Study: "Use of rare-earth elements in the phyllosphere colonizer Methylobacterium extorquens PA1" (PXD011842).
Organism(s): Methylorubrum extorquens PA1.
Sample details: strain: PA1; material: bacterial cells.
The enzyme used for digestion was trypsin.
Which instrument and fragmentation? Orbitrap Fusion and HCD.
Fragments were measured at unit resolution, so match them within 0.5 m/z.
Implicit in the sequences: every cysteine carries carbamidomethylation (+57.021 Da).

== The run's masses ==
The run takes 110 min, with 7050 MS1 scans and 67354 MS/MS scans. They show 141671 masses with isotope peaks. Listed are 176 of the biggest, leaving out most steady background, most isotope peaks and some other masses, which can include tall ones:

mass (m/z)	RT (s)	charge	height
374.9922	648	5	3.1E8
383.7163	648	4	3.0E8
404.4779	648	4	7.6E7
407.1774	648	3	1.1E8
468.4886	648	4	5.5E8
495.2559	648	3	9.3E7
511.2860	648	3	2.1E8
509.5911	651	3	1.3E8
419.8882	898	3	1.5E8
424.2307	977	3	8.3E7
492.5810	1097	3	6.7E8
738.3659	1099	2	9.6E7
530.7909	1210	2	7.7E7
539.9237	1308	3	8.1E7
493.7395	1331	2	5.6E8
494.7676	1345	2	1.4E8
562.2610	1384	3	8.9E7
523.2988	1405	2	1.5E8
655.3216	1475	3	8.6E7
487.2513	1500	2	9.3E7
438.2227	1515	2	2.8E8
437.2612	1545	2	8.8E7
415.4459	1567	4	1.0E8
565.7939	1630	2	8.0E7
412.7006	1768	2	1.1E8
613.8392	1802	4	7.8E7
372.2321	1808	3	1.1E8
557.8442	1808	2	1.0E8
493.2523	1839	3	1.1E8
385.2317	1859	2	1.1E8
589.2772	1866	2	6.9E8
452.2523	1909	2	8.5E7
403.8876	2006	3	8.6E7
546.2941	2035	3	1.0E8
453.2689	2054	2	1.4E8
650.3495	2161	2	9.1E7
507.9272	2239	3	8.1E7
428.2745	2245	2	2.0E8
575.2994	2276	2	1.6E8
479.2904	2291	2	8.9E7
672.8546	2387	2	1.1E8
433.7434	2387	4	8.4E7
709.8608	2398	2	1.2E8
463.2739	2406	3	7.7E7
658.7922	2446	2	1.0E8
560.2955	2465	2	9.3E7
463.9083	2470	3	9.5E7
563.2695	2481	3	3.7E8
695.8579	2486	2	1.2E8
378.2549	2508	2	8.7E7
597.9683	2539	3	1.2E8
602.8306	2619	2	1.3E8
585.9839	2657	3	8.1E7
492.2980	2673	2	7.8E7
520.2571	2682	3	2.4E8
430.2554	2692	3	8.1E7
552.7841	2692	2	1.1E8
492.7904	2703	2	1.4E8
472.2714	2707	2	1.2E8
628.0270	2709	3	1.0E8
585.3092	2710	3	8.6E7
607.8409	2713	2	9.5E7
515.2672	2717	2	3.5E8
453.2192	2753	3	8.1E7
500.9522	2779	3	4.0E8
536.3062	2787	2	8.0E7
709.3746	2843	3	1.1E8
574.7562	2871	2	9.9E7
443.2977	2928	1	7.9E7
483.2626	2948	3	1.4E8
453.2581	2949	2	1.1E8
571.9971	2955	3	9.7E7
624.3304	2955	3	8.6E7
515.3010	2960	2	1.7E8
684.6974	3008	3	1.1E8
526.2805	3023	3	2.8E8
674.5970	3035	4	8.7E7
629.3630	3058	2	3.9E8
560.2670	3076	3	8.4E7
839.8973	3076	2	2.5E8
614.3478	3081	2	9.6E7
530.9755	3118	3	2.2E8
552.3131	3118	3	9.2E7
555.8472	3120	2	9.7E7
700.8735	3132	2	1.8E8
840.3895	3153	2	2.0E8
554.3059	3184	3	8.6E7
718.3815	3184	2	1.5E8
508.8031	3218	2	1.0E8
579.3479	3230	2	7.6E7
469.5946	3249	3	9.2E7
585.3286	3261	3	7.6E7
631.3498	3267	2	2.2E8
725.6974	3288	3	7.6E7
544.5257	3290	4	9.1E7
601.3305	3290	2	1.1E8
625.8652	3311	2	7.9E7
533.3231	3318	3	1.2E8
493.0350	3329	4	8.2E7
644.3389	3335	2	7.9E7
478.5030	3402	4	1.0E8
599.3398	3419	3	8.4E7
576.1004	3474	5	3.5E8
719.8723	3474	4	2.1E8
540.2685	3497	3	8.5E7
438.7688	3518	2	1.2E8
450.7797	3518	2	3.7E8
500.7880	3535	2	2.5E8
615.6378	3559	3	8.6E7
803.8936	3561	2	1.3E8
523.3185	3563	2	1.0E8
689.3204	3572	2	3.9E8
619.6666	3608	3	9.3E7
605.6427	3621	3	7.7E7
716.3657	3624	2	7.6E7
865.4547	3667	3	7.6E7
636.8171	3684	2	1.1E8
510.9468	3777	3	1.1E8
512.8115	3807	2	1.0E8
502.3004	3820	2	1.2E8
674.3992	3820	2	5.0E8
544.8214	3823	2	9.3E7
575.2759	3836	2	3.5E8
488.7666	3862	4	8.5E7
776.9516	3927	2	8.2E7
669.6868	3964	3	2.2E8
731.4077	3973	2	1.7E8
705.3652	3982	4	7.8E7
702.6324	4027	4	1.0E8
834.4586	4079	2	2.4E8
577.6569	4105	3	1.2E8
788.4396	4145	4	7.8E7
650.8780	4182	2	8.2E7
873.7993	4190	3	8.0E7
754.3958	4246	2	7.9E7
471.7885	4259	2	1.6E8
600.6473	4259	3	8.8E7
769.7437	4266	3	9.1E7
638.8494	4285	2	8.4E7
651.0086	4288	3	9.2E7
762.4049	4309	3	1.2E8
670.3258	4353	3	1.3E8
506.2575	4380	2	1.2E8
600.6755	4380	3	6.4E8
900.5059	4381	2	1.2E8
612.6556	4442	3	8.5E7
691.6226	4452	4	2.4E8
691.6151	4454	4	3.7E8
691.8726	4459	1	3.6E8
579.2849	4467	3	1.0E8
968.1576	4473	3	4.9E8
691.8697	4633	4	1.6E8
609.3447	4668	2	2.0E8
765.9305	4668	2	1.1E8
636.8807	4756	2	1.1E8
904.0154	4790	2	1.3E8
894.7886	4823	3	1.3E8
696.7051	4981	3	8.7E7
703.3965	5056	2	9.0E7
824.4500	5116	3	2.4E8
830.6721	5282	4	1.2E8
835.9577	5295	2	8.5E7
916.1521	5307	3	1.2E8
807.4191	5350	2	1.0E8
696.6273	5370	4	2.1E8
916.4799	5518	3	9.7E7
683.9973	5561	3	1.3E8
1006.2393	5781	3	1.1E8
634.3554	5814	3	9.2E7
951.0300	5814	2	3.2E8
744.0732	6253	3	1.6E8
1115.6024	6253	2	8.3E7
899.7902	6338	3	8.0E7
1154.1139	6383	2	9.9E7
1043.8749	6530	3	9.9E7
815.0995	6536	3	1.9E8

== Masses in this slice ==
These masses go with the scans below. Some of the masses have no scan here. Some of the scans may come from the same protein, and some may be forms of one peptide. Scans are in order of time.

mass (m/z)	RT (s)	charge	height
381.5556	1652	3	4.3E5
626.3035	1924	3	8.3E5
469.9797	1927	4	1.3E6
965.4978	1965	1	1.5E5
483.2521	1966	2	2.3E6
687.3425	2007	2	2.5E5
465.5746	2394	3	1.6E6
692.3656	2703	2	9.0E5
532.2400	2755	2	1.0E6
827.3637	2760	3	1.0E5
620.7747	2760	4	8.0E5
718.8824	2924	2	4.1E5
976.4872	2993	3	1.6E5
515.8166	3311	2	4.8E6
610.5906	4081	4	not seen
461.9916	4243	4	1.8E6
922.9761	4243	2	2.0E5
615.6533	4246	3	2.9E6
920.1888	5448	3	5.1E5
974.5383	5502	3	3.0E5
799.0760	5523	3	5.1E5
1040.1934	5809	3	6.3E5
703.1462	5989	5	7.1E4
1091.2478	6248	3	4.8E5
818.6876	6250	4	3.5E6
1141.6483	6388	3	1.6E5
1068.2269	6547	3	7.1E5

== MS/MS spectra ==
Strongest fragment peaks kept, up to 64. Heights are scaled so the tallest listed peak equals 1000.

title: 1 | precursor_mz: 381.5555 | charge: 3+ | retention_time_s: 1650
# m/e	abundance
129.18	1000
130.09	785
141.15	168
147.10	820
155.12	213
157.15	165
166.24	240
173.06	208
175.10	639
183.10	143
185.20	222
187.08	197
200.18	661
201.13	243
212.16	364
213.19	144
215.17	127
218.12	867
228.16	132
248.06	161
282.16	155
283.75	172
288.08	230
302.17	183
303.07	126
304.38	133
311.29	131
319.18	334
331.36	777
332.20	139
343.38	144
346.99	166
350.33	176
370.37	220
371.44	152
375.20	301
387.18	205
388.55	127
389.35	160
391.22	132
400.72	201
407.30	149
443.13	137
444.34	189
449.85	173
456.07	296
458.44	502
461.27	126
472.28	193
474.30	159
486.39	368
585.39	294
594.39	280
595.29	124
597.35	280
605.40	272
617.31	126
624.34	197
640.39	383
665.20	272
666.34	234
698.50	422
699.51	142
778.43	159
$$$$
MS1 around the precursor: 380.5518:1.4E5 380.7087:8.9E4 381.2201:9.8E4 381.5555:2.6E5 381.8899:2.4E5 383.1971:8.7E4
Matches:
  NLDREAIIAK, probability 85%
  other, probability 15%
Assigned peaks: y1-H2O 129.18; y1 147.10; a2 or y2-H2O 200.18; y2 218.12; b2 228.16; y3 331.36; b6^2+ 350.33; y7^2+ 400.72; y4 444.34; y8^2+ 458.44

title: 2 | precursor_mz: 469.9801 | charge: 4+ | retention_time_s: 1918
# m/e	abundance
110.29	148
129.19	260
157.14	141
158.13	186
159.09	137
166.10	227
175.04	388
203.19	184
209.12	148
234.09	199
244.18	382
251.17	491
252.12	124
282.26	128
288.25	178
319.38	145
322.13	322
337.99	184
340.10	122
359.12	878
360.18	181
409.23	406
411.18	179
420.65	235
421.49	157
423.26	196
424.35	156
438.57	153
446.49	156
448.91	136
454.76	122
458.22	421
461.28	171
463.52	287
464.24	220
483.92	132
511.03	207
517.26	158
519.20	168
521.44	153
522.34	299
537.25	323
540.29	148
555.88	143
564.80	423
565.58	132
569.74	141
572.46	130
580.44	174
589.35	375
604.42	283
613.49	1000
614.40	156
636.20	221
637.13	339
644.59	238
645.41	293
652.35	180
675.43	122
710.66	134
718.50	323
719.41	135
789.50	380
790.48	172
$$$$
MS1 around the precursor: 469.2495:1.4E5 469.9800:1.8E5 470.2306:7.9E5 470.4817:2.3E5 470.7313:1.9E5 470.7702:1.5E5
Matches:
  IHATNDPSDHAEMVAIR, probability 99%
Assigned peaks: y1 175.04; b2 251.17; y2 288.25; b3 322.13; y3 359.12; y3 isotope 360.18; y11^3+ 409.23; b4 423.26; y4 458.22; b5-H2O or y14^3+ 519.20; y9^2+ 521.44; b5 537.25; y10^2+ 564.80; b11^2+ 580.44; y5 589.35; y11^2+ 613.49; b6 652.35; y6 718.50; y6 isotope 719.41; y7 789.50; y7 isotope 790.48

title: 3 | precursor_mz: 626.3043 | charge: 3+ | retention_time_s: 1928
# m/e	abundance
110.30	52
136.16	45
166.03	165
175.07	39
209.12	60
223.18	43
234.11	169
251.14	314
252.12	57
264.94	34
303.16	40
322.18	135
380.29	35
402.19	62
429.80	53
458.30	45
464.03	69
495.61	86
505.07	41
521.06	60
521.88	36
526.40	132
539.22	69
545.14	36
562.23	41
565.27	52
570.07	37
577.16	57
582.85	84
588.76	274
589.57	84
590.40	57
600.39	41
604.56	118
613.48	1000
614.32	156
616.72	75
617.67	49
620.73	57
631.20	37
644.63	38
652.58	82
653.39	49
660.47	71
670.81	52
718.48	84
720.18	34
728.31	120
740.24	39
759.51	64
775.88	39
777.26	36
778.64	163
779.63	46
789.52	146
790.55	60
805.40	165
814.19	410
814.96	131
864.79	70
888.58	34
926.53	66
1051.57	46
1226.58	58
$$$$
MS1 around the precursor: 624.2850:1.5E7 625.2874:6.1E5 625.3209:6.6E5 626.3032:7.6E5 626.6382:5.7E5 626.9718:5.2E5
The same neutral mass as scan 2, in a different charge state and at about the same time. The peaks in common include scan 2's b2, b3, b6, y1, y4, y6, y7 and y11^2+.
Matches:
  IHATNDPSDHAEMVAIR, probability 99%
Assigned peaks: imm(H) 110.30; y1 175.07; a2 223.18; b2 251.14; b3 322.18; y4 458.30; y8^2+ 464.03; y16-H2O^3+ 582.85; y16^3+ 588.76; y11-H2O^2+ 604.56; y11^2+ 613.48; b6 652.58; y12^2+ 670.81; y6 718.48; y13^2+ 728.31; y14^2+ 778.64; y7 789.52; y7 isotope 790.55; y15^2+ 814.19; y8 926.53

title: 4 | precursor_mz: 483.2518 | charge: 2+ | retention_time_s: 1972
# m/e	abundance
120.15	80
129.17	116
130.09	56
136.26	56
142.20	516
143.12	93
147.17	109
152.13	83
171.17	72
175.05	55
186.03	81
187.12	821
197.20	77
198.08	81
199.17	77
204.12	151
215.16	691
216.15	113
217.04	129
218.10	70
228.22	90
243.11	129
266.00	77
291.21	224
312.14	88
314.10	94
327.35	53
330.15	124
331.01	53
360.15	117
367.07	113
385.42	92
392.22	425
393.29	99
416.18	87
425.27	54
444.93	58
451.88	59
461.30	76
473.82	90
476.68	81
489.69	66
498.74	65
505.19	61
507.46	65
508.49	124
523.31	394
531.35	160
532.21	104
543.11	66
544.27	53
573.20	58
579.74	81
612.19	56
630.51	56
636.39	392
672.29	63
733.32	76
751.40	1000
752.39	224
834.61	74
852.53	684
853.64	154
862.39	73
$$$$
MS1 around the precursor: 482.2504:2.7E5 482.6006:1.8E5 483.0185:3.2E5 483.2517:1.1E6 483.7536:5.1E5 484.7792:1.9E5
Matches:
  ITDLMTSGK, probability 99%
Assigned peaks: y1-H2O 129.17; y1 147.17; a2 187.12; b2-H2O 197.20; y2 204.12; b2 215.16; y3 291.21; b3-H2O 312.14; b3 330.15; y4 392.22; y4 isotope 393.29; b4-H2O 425.27; y5-H2O 505.19; y5 523.31; y6 636.39; y7-H2O 733.32; y7 751.40; y7 isotope 752.39; y8 852.53; y8 isotope 853.64

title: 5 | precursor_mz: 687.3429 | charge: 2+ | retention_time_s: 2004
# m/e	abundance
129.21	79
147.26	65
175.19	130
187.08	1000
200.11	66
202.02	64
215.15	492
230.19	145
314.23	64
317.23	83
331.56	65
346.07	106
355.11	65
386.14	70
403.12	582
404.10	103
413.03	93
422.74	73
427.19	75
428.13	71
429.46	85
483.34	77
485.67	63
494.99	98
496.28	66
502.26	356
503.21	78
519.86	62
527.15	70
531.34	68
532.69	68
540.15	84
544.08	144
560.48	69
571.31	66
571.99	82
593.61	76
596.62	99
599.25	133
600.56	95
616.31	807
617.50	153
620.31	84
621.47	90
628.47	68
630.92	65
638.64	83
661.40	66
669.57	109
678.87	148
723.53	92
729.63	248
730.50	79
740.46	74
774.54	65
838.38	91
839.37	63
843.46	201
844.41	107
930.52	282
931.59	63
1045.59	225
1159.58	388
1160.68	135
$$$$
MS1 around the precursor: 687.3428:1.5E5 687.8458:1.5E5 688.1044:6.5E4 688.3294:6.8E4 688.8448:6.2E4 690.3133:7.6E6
Matches:
  TLNDSNLNVGGNR, probability 99%
Assigned peaks: y1 175.19; a2 187.08; b2 215.15; y3 346.07; y4-NH3 386.14; y4 403.12; y4 isotope 404.10; b4-NH3 427.19; y5 502.26; b5 531.34; y11-H2O^2+ 571.31; y6-NH3 599.25; y6 616.31; y6 isotope 617.50; b7-H2O 740.46; y8 843.46; y8 isotope 844.41; y9 930.52; y9 isotope 931.59; y10 1045.59; y11 1159.58; y11 isotope 1160.68

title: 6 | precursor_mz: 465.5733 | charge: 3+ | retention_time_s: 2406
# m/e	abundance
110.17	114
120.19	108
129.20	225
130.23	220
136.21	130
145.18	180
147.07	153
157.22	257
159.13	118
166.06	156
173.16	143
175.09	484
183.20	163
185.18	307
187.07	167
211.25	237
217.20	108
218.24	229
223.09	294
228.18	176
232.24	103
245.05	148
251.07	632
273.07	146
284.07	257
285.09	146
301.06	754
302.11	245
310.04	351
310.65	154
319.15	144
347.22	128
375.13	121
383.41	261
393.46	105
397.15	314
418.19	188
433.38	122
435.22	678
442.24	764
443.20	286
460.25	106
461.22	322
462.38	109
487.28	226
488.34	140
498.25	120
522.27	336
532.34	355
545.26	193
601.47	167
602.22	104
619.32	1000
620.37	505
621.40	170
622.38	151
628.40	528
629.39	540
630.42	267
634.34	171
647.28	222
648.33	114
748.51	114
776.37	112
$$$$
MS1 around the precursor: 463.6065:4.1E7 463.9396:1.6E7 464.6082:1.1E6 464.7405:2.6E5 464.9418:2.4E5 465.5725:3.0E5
Matches:
  HLPLADEPSPYR, probability 99%
Assigned peaks: imm(Y) 136.21; y1 175.09; y3^2+ 218.24; b2 251.07; y6^2+ 375.13; y3-NH3 418.19; y3 435.22; b4 461.22; b4 isotope 462.38; y4 522.27; b5 532.34; y5 619.32; y5 isotope 620.37; y11^2+ 629.39; b6 647.28; b6 isotope 648.33; b7 776.37

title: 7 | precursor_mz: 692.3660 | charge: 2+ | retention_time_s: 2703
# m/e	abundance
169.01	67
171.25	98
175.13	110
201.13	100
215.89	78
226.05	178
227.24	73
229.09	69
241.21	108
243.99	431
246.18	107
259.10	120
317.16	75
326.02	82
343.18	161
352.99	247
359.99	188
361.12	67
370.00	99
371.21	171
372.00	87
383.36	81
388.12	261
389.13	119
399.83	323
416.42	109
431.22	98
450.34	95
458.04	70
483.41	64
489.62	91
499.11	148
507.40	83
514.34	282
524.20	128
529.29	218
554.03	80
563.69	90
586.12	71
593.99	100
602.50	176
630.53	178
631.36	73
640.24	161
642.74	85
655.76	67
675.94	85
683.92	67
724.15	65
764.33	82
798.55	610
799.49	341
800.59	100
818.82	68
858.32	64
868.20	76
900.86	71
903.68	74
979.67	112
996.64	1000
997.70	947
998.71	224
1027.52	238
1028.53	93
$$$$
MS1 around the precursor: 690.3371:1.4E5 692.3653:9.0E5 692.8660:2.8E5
Matches:
  GSNEPTPATLVAAR, probability 99%
Assigned peaks: y1 175.13; y2-NH3 229.09; y2 246.18; b3 259.10; y3 317.16; b4-NH3 371.21; b4 388.12; y8^2+ 399.83; y4 416.42; y9^2+ 450.34; y5 529.29; b6 586.12; y6 630.53; y6 isotope 631.36; y8 798.55; y8 isotope 799.49; y10 996.64

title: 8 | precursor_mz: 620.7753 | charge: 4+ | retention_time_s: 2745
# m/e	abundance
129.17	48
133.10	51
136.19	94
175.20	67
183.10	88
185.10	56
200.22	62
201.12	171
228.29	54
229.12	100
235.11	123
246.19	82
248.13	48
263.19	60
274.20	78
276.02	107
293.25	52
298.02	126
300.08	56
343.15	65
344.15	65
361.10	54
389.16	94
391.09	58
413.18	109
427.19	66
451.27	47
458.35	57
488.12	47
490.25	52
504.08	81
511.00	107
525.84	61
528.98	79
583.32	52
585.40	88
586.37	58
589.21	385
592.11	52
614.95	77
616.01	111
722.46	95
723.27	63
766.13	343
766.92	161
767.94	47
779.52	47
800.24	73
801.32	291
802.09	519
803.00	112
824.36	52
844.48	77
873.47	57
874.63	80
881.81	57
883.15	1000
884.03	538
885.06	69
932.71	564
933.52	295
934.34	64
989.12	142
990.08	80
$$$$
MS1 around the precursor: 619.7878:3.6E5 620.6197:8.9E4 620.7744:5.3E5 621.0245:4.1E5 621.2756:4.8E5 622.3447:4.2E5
Matches:
  LDDCIVYASGRPCPMCHAAMR, probability 99%
Assigned peaks: imm(Y) 136.19; y1 175.20; a2 201.12; b2 229.12; y5^2+ 293.25; b3 344.15; b4 504.08; y13^3+ 511.00; y5 585.40; y15^3+ 589.21; y10^2+ 616.01; y12^2+ 722.46; y13^2+ 766.13; y14^2+ 801.32; y15^2+ 883.15; y16^2+ 932.71; y17^2+ 989.12

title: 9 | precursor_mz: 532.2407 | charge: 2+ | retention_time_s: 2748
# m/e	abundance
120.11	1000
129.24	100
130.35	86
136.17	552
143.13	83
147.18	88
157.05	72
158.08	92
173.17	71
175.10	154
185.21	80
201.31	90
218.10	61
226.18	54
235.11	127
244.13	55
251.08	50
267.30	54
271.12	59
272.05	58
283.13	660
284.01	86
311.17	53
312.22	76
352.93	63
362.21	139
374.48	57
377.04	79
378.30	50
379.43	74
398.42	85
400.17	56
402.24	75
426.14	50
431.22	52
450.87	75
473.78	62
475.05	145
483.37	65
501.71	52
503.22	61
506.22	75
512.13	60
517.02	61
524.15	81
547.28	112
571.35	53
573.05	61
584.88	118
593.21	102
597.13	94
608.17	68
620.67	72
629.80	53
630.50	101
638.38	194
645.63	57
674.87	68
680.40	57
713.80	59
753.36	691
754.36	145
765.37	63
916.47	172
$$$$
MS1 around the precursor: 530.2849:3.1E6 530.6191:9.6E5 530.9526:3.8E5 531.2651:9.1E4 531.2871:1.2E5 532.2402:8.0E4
Matches:
  FYDFESGAK, probability 99%
Assigned peaks: y1-H2O 129.24; imm(Y) 136.17; y1 147.18; y2 218.10; a2 283.13; b2 311.17; y4 362.21; b3 426.14; y6 638.38; y7 753.36; y7 isotope 754.36; y8 916.47

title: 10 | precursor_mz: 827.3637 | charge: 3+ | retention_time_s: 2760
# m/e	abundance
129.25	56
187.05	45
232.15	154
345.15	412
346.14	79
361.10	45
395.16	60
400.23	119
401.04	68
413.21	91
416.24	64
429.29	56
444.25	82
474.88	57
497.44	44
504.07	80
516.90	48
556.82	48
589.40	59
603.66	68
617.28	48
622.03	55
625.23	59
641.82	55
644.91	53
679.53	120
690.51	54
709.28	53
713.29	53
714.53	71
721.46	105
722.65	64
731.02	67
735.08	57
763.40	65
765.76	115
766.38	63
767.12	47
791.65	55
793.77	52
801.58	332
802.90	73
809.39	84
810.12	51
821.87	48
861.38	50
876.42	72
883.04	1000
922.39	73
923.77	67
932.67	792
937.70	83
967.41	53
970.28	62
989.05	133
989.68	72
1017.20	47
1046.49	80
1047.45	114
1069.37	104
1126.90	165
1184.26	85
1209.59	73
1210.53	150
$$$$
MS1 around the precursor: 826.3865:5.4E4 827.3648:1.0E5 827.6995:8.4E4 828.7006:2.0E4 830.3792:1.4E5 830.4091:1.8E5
The same neutral mass as scan 8, in a different charge state and at about the same time. Recurring here: that scan's b4, y13^2+, y14^2+, y15^2+, y16^2+ and y17^2+.
Matches:
  LDDCIVYASGRPCPMCHAAMR, probability 99%
Assigned peaks: b4 504.07; b5 617.28; y13^2+ 765.76; y14^2+ 801.58; b14^2+ 802.90; b7-H2O 861.38; y7 876.42; y15^2+ 883.04; y16^2+ 932.67; y17^2+ 989.05; b17^2+ 1017.20; y18^2+ 1069.37; y19^2+ 1126.90; y20^2+ 1184.26

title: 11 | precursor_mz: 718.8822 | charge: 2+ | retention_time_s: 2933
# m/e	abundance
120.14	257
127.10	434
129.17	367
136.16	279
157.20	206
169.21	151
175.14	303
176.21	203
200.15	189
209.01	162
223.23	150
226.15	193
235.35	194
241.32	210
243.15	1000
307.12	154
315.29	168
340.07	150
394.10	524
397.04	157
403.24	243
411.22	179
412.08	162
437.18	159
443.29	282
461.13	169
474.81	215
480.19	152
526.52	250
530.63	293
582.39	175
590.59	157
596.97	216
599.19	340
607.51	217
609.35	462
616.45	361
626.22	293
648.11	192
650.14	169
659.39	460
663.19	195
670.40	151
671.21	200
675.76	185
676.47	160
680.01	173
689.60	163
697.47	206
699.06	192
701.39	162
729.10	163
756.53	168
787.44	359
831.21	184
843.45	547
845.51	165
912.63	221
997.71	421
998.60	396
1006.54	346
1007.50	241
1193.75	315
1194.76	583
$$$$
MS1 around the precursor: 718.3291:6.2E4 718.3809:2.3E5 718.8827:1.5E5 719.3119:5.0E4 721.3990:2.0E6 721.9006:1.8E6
Matches: no peptide assigned

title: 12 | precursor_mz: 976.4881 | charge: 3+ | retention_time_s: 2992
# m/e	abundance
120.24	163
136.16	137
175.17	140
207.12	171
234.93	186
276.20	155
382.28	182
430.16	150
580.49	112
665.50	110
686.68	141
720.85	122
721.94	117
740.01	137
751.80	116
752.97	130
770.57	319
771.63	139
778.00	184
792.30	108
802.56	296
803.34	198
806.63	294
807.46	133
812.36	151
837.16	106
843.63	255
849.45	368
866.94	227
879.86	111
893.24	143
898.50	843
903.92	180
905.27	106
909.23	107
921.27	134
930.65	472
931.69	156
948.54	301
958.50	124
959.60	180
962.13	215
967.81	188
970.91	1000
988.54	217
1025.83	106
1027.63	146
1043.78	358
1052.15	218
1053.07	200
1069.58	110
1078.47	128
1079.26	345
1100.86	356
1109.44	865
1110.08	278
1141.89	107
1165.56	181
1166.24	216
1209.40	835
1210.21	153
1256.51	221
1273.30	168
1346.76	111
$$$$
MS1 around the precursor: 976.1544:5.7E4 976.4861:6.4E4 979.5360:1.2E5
Matches:
  AYFQSINQDQKYNTRPSDGLPTGAVR selected as M+1, probability 99%
Assigned peaks: imm(F) 120.24; imm(Y) 136.16; y1 175.17; a2 207.12; b2 234.93; b3 382.28; y14^2+ 720.85; y20^3+ 740.01; y8 770.57; y8 isotope 771.63; y15^2+ 802.56; y23^3+ 849.45; y16^2+ 866.94; y24^3+ 898.50; y17^2+ 930.65; y19^2+ 1052.15; y11 1069.58; b18^2+ 1079.26; y20^2+ 1109.44; y21^2+ 1165.56; y22^2+ 1209.40; y23^2+ 1273.30; y24^2+ 1346.76

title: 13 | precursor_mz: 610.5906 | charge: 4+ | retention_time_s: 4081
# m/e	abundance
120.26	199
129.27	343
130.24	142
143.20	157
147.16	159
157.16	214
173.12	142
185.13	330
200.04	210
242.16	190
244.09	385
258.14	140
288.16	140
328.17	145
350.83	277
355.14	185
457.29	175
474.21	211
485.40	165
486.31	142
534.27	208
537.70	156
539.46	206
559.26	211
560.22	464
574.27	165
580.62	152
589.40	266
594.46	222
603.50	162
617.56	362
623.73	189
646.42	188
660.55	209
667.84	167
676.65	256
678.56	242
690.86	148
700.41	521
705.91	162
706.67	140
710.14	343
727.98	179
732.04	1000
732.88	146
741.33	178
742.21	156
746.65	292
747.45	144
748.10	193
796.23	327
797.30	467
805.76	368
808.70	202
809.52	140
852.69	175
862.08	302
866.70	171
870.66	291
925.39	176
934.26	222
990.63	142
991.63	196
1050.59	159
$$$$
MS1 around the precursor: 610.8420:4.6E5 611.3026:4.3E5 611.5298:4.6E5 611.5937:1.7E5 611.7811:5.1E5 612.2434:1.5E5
Matches:
  IAQFLQEGAAGVKPTHLGIVFDK, probability 90%
Assigned peaks: imm(F) 120.26; y1 147.16; a2 or b3^2+ 157.16; b2 185.13; y17^3+ 580.62; y6 678.56; b14^2+ or y13^2+ 705.91; y20^3+ 710.14; y14^2+ 741.33; y16^2+ 805.76; y18^2+ 934.26; y19^2+ 990.63

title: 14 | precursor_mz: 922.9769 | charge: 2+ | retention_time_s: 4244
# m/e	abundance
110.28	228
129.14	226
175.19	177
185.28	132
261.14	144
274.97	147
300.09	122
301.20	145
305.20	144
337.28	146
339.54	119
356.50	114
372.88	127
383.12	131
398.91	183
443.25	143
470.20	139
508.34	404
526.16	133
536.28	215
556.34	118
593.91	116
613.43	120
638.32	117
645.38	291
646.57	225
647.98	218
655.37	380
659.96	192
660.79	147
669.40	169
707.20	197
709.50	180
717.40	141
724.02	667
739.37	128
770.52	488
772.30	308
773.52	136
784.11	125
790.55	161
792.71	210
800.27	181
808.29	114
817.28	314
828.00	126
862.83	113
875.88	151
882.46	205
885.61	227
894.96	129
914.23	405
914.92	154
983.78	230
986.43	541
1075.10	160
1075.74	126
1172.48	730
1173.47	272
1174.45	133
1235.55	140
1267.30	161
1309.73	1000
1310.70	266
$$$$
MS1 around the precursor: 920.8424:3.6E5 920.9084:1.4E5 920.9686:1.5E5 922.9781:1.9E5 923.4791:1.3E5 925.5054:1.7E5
Matches:
  VLSVHHWTDTLFSFR, probability 99%
Assigned peaks: imm(H) 110.28; y1 175.19; a2 185.28; b3 300.09; y2-NH3 305.20; y7^2+ 443.25; a5 508.34; b5 536.28; y4 556.34; a6 or b11^2+ 645.38; b6-H2O or y10^2+ 655.37; y5 669.40; y11^2+ 724.02; y6 770.52; y13^2+ 817.28; y7 885.61; precursor-H2O^2+ 914.23; y8 986.43; y9 1172.48; y9 isotope 1173.47; y10 1309.73; y10 isotope 1310.70

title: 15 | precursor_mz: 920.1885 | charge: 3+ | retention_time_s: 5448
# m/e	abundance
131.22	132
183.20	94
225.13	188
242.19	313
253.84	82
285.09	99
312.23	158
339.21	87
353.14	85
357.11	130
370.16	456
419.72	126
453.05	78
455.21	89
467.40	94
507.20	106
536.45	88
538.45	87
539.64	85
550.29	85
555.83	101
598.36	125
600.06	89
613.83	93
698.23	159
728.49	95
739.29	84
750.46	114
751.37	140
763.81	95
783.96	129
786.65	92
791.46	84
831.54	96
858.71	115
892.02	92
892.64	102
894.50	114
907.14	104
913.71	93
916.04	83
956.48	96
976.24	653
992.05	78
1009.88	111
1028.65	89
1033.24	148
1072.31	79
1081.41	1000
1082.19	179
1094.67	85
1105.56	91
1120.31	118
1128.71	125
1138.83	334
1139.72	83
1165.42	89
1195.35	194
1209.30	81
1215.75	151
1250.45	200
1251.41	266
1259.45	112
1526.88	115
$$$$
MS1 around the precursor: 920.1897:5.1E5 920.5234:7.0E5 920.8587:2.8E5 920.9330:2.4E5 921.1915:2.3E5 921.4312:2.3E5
Matches:
  LQQLDPLPAGAKPTISPISPIGEIFR, probability 90%
Assigned peaks: b2-NH3 225.13; b2 242.19; b3-NH3 353.14; b3 370.16; b8^2+ 453.05; b5 598.36; b7-NH3 791.46; y7 831.54; y17^2+ 892.02; y19^2+ 976.24; y21-H2O^2+ 1072.31; y21^2+ 1081.41; y10 1128.71; y22^2+ 1138.83; y23^2+ 1195.35; y11 1215.75; y24^2+ 1259.45; y14 1526.88

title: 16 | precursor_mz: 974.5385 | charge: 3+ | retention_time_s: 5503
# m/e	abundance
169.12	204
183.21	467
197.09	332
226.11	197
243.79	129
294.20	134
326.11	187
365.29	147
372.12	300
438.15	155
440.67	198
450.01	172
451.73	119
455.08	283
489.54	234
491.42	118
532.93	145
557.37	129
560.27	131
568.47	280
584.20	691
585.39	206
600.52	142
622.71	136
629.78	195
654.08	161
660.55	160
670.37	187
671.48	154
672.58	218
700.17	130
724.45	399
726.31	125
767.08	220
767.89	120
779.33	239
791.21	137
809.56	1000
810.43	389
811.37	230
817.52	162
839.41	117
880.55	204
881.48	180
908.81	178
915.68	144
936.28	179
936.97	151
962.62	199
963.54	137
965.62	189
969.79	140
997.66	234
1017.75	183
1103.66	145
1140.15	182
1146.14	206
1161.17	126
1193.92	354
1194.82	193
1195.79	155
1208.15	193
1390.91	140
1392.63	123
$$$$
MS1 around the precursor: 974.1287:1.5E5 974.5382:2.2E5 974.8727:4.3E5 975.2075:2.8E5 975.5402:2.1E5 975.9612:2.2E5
Matches:
  RLVALEESVPVPVPLDELGVPQPDPQK, probability 90%
Assigned peaks: y3 372.12; b8^2+ 450.01; y8^2+ 455.08; y5 584.20; y5 isotope 585.39; y14^2+ 767.08; y7 809.56; y7 isotope 810.43; b8-H2O 880.55; y8 908.81; y9 965.62; b9 997.66; b11 1193.92; b11 isotope 1194.82

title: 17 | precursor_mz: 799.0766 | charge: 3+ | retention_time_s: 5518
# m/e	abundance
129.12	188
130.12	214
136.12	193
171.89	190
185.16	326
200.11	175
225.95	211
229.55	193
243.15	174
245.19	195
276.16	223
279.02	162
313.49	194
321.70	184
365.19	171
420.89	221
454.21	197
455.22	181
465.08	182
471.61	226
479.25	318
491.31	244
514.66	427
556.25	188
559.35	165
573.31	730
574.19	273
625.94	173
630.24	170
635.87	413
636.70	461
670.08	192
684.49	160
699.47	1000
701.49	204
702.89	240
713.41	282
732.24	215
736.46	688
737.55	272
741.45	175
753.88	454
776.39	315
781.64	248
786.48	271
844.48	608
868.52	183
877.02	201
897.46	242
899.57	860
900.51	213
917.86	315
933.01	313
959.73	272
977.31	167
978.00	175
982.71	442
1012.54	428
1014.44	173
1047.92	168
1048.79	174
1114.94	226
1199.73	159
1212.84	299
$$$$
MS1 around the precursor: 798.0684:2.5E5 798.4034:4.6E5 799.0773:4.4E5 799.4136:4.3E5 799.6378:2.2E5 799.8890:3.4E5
Matches:
  HEFLGEMIANQLIYYPTVTR, probability 99%
Assigned peaks: imm(Y) 136.12; y2 276.16; b8^2+ 479.25; b9^2+ 514.66; y5 573.31; y5 isotope 574.19; b11^2+ 635.87; y11^2+ 684.49; b6 713.41; y6 736.46; y6 isotope 737.55; y13^2+ 776.39; b7 844.48; y7 899.57; y7 isotope 900.51; y17-H2O^2+ 982.71; y8 1012.54

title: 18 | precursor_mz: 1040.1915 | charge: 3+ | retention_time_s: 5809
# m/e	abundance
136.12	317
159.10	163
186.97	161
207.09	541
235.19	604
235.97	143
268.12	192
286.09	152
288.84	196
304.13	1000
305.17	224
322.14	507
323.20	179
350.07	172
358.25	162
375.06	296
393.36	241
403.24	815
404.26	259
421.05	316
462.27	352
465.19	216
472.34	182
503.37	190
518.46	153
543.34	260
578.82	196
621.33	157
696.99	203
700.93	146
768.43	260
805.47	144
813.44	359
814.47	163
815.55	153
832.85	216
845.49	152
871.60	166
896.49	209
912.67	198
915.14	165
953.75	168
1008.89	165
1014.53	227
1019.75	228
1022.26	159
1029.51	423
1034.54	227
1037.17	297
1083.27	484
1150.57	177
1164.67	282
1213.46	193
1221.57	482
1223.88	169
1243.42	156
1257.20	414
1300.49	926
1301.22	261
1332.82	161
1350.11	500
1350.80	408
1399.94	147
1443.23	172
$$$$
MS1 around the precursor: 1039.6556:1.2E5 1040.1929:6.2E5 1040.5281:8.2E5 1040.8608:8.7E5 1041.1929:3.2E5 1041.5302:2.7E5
Matches:
  AYSVVSANYEEELEFFSIKVPNGPLTSK, probability 90%
Assigned peaks: imm(Y) 136.12; a2 207.09; b2 235.19; b3-H2O or b6^2+ 304.13; b3 322.14; b4-H2O 403.24; b4-H2O isotope 404.26; b4 421.05; y14^2+ 768.43; y8 813.44; y8 isotope 814.47; y9 912.67; y17^2+ 953.75; precursor-H2O^3+ 1034.54; b11 1213.46; y21^2+ 1221.57; y23^2+ 1300.49; y24^2+ 1350.11; b26^2+ or y26^2+ 1443.23

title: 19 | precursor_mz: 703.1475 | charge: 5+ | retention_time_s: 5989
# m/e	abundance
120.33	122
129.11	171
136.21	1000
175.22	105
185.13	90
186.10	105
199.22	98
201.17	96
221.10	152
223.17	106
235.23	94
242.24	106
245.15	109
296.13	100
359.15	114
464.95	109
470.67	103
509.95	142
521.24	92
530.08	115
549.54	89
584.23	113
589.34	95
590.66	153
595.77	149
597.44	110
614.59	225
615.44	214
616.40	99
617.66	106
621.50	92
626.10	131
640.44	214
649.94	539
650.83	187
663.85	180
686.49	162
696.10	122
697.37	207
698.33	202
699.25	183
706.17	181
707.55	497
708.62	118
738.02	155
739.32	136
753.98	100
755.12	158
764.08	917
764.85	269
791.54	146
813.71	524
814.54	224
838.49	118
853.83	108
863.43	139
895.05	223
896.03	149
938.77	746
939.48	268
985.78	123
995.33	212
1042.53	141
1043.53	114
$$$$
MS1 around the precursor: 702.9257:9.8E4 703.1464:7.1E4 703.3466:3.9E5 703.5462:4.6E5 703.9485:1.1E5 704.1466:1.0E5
Matches:
  YGIDVRPFDDTMLISYVLDAGKGGHGMDELAR, probability 99%
Assigned peaks: imm(Y) 136.21; y1 175.22; b2 221.10; y3 359.15; y8^2+ 464.95; b11^2+ 640.44; y13^2+ 649.94; y14^2+ 707.55; y15^2+ 764.08; y7 791.54; y16^2+ 813.71; y17^2+ 895.05; y18^2+ 938.77; y19^2+ 995.33; y10 1042.53; y10 isotope 1043.53

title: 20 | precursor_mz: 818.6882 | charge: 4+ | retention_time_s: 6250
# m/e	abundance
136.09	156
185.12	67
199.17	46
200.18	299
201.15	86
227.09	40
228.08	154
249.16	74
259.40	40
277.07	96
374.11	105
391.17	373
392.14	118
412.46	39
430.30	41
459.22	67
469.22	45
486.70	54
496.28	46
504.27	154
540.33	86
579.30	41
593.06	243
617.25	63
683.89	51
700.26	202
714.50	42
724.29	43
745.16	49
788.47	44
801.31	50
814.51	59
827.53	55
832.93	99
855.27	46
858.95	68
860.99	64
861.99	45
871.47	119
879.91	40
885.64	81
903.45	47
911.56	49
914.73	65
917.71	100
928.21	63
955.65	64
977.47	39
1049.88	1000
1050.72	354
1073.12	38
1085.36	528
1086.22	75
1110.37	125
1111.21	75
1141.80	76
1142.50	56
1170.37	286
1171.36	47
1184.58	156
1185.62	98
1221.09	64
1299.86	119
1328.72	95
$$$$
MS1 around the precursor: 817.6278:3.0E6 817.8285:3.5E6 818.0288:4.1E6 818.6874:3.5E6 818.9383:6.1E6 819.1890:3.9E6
Matches:
  NLYLLGTGTGLAPFLSIIKDPETYDRFEK, probability 99%
Assigned peaks: imm(Y) 136.09; a2 200.18; b2 228.08; b3-NH3 374.11; b3 391.17; b3 isotope 392.14; b4 504.27; y4 579.30; y9^2+ 593.06; b5 617.25; y17^3+ 700.26; y11^2+ 714.50; y17^2+ 1049.88; y18^2+ 1085.36; y19^2+ 1141.80; y20^2+ 1170.37; y9 1184.58; y9 isotope 1185.62; y23^2+ 1299.86

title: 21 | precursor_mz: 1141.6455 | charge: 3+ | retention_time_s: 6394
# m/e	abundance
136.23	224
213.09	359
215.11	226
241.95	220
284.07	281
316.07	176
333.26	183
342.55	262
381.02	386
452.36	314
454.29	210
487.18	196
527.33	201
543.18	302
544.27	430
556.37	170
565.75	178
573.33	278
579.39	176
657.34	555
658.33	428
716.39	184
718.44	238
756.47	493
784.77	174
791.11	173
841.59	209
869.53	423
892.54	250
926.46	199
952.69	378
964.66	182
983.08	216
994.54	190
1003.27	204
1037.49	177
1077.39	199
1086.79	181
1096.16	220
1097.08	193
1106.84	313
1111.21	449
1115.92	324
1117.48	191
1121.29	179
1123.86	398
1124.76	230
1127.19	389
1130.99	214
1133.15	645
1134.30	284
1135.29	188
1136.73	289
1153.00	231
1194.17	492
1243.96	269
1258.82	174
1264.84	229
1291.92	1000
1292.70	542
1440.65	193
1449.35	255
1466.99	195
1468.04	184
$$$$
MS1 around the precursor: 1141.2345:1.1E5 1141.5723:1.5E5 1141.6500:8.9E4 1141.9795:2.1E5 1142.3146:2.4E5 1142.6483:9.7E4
Matches:
  LVALEESVPVPVPLDELGVPQPDPQKLVGFLK, probability 55%
  other, probability 45%
Assigned peaks: b2 213.09; b3 284.07; y16^3+ 579.39; b10 1037.49; b22-H2O^2+ 1130.99; y22^2+ 1194.17; y24^2+ 1291.92; y27^2+ 1449.35; y13 1466.99; y13 isotope 1468.04

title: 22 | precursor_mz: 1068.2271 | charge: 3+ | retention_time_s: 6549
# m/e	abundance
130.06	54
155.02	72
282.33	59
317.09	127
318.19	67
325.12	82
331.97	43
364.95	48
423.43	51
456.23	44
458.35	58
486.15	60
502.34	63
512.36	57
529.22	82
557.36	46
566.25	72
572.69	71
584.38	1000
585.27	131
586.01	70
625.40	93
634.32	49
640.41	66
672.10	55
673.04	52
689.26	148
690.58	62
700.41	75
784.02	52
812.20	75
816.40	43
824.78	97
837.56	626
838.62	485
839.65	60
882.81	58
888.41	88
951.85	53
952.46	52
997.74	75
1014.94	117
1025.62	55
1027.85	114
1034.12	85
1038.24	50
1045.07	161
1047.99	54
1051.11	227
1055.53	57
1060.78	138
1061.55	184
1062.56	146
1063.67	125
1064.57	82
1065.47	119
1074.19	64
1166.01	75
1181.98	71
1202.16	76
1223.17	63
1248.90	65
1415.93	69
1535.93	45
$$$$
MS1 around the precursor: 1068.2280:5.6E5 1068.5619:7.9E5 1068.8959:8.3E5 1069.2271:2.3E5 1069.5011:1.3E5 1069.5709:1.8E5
Matches:
  WEGLAPEQIGDALALIGDTSDNVPGVPGIGLK, probability 90%
Assigned peaks: y1-NH3 130.06; y3 317.09; b4 486.15; a5 529.22; b5 557.36; y6 584.38; y6 isotope 585.27; y9 837.56; y22^2+ 1061.55; b24-H2O^2+ 1223.17; y29^2+ 1415.93

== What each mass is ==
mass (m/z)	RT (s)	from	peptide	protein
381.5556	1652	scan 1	NLDREAIIAK	polA
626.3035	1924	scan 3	IHATNDPSDHAEMVAIR	Nucleoside deaminase (A0AAX3W9W5)
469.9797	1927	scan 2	IHATNDPSDHAEMVAIR	Nucleoside deaminase (A0AAX3W9W5)
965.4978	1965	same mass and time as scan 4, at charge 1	ITDLMTSGK	fpr
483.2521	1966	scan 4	ITDLMTSGK	fpr
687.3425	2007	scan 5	TLNDSNLNVGGNR	Efflux RND transporter permease subunit (A0AAX3WIT2)
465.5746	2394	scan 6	HLPLADEPSPYR	Nucleoside deaminase (A0AAX3W9W5)
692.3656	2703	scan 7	GSNEPTPATLVAAR	polA
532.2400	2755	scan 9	FYDFESGAK	polA
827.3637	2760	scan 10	LDDCIVYASGRPCPMCHAAMR	Nucleoside deaminase (A0AAX3W9W5)
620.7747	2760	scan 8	LDDCIVYASGRPCPMCHAAMR	Nucleoside deaminase (A0AAX3W9W5)
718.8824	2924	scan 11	unknown	-
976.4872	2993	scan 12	AYFQSINQDQKYNTRPSDGLPTGAVR selected as M+1	polA
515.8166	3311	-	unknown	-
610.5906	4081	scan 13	IAQFLQEGAAGVKPTHLGIVFDK	polA
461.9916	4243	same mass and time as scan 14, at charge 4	VLSVHHWTDTLFSFR	fpr
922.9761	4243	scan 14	VLSVHHWTDTLFSFR	fpr
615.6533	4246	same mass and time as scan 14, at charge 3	VLSVHHWTDTLFSFR	fpr
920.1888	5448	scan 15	LQQLDPLPAGAKPTISPISPIGEIFR	Efflux RND transporter permease subunit (A0AAX3WIT2)
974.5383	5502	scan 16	RLVALEESVPVPVPLDELGVPQPDPQK	polA
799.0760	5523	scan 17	HEFLGEMIANQLIYYPTVTR	fpr
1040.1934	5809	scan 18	AYSVVSANYEEELEFFSIKVPNGPLTSK	fpr
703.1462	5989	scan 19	YGIDVRPFDDTMLISYVLDAGKGGHGMDELAR	polA
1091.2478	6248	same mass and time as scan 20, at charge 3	NLYLLGTGTGLAPFLSIIKDPETYDRFEK	fpr
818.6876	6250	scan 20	NLYLLGTGTGLAPFLSIIKDPETYDRFEK	fpr
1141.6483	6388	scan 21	LVALEESVPVPVPLDELGVPQPDPQKLVGFLK (uncertain)	polA, if the peptide is right
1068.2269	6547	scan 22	WEGLAPEQIGDALALIGDTSDNVPGVPGIGLK	polA

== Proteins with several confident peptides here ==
- Scans 1, 7, 9, 12, 13, 16, 19 and 22: 8 peptides of DNA polymerase I (polA, B7KNU4, Methylorubrum extorquens). These scans cover residues 31-56, 62-84, 171-179, 189-230, 273-299, 401-414 and 547-578 of its 1047 residues. Scan 21 may belong here too.
- Scans 2, 3, 6, 8 and 10: 3 peptides of Nucleoside deaminase (KEC54_17360, A0AAX3W9W5, Methylorubrum extorquens). These scans cover residues 44-60, 71-91 and 134-145 of its 153 residues.
- Scans 4, 14, 17, 18 and 20: 5 peptides of Ferredoxin--NADP reductase (fpr, A0A1S1P015, Methylorubrum extorquens). These scans cover residues 9-23, 52-79, 109-137, 163-182 and 191-199 of its 257 residues.
- Scans 5 and 15: 2 peptides of Efflux RND transporter permease subunit (KEC54_07030, A0AAX3WIT2, Methylorubrum extorquens). These scans cover residues 113-138 and 205-217 of its 1056 residues.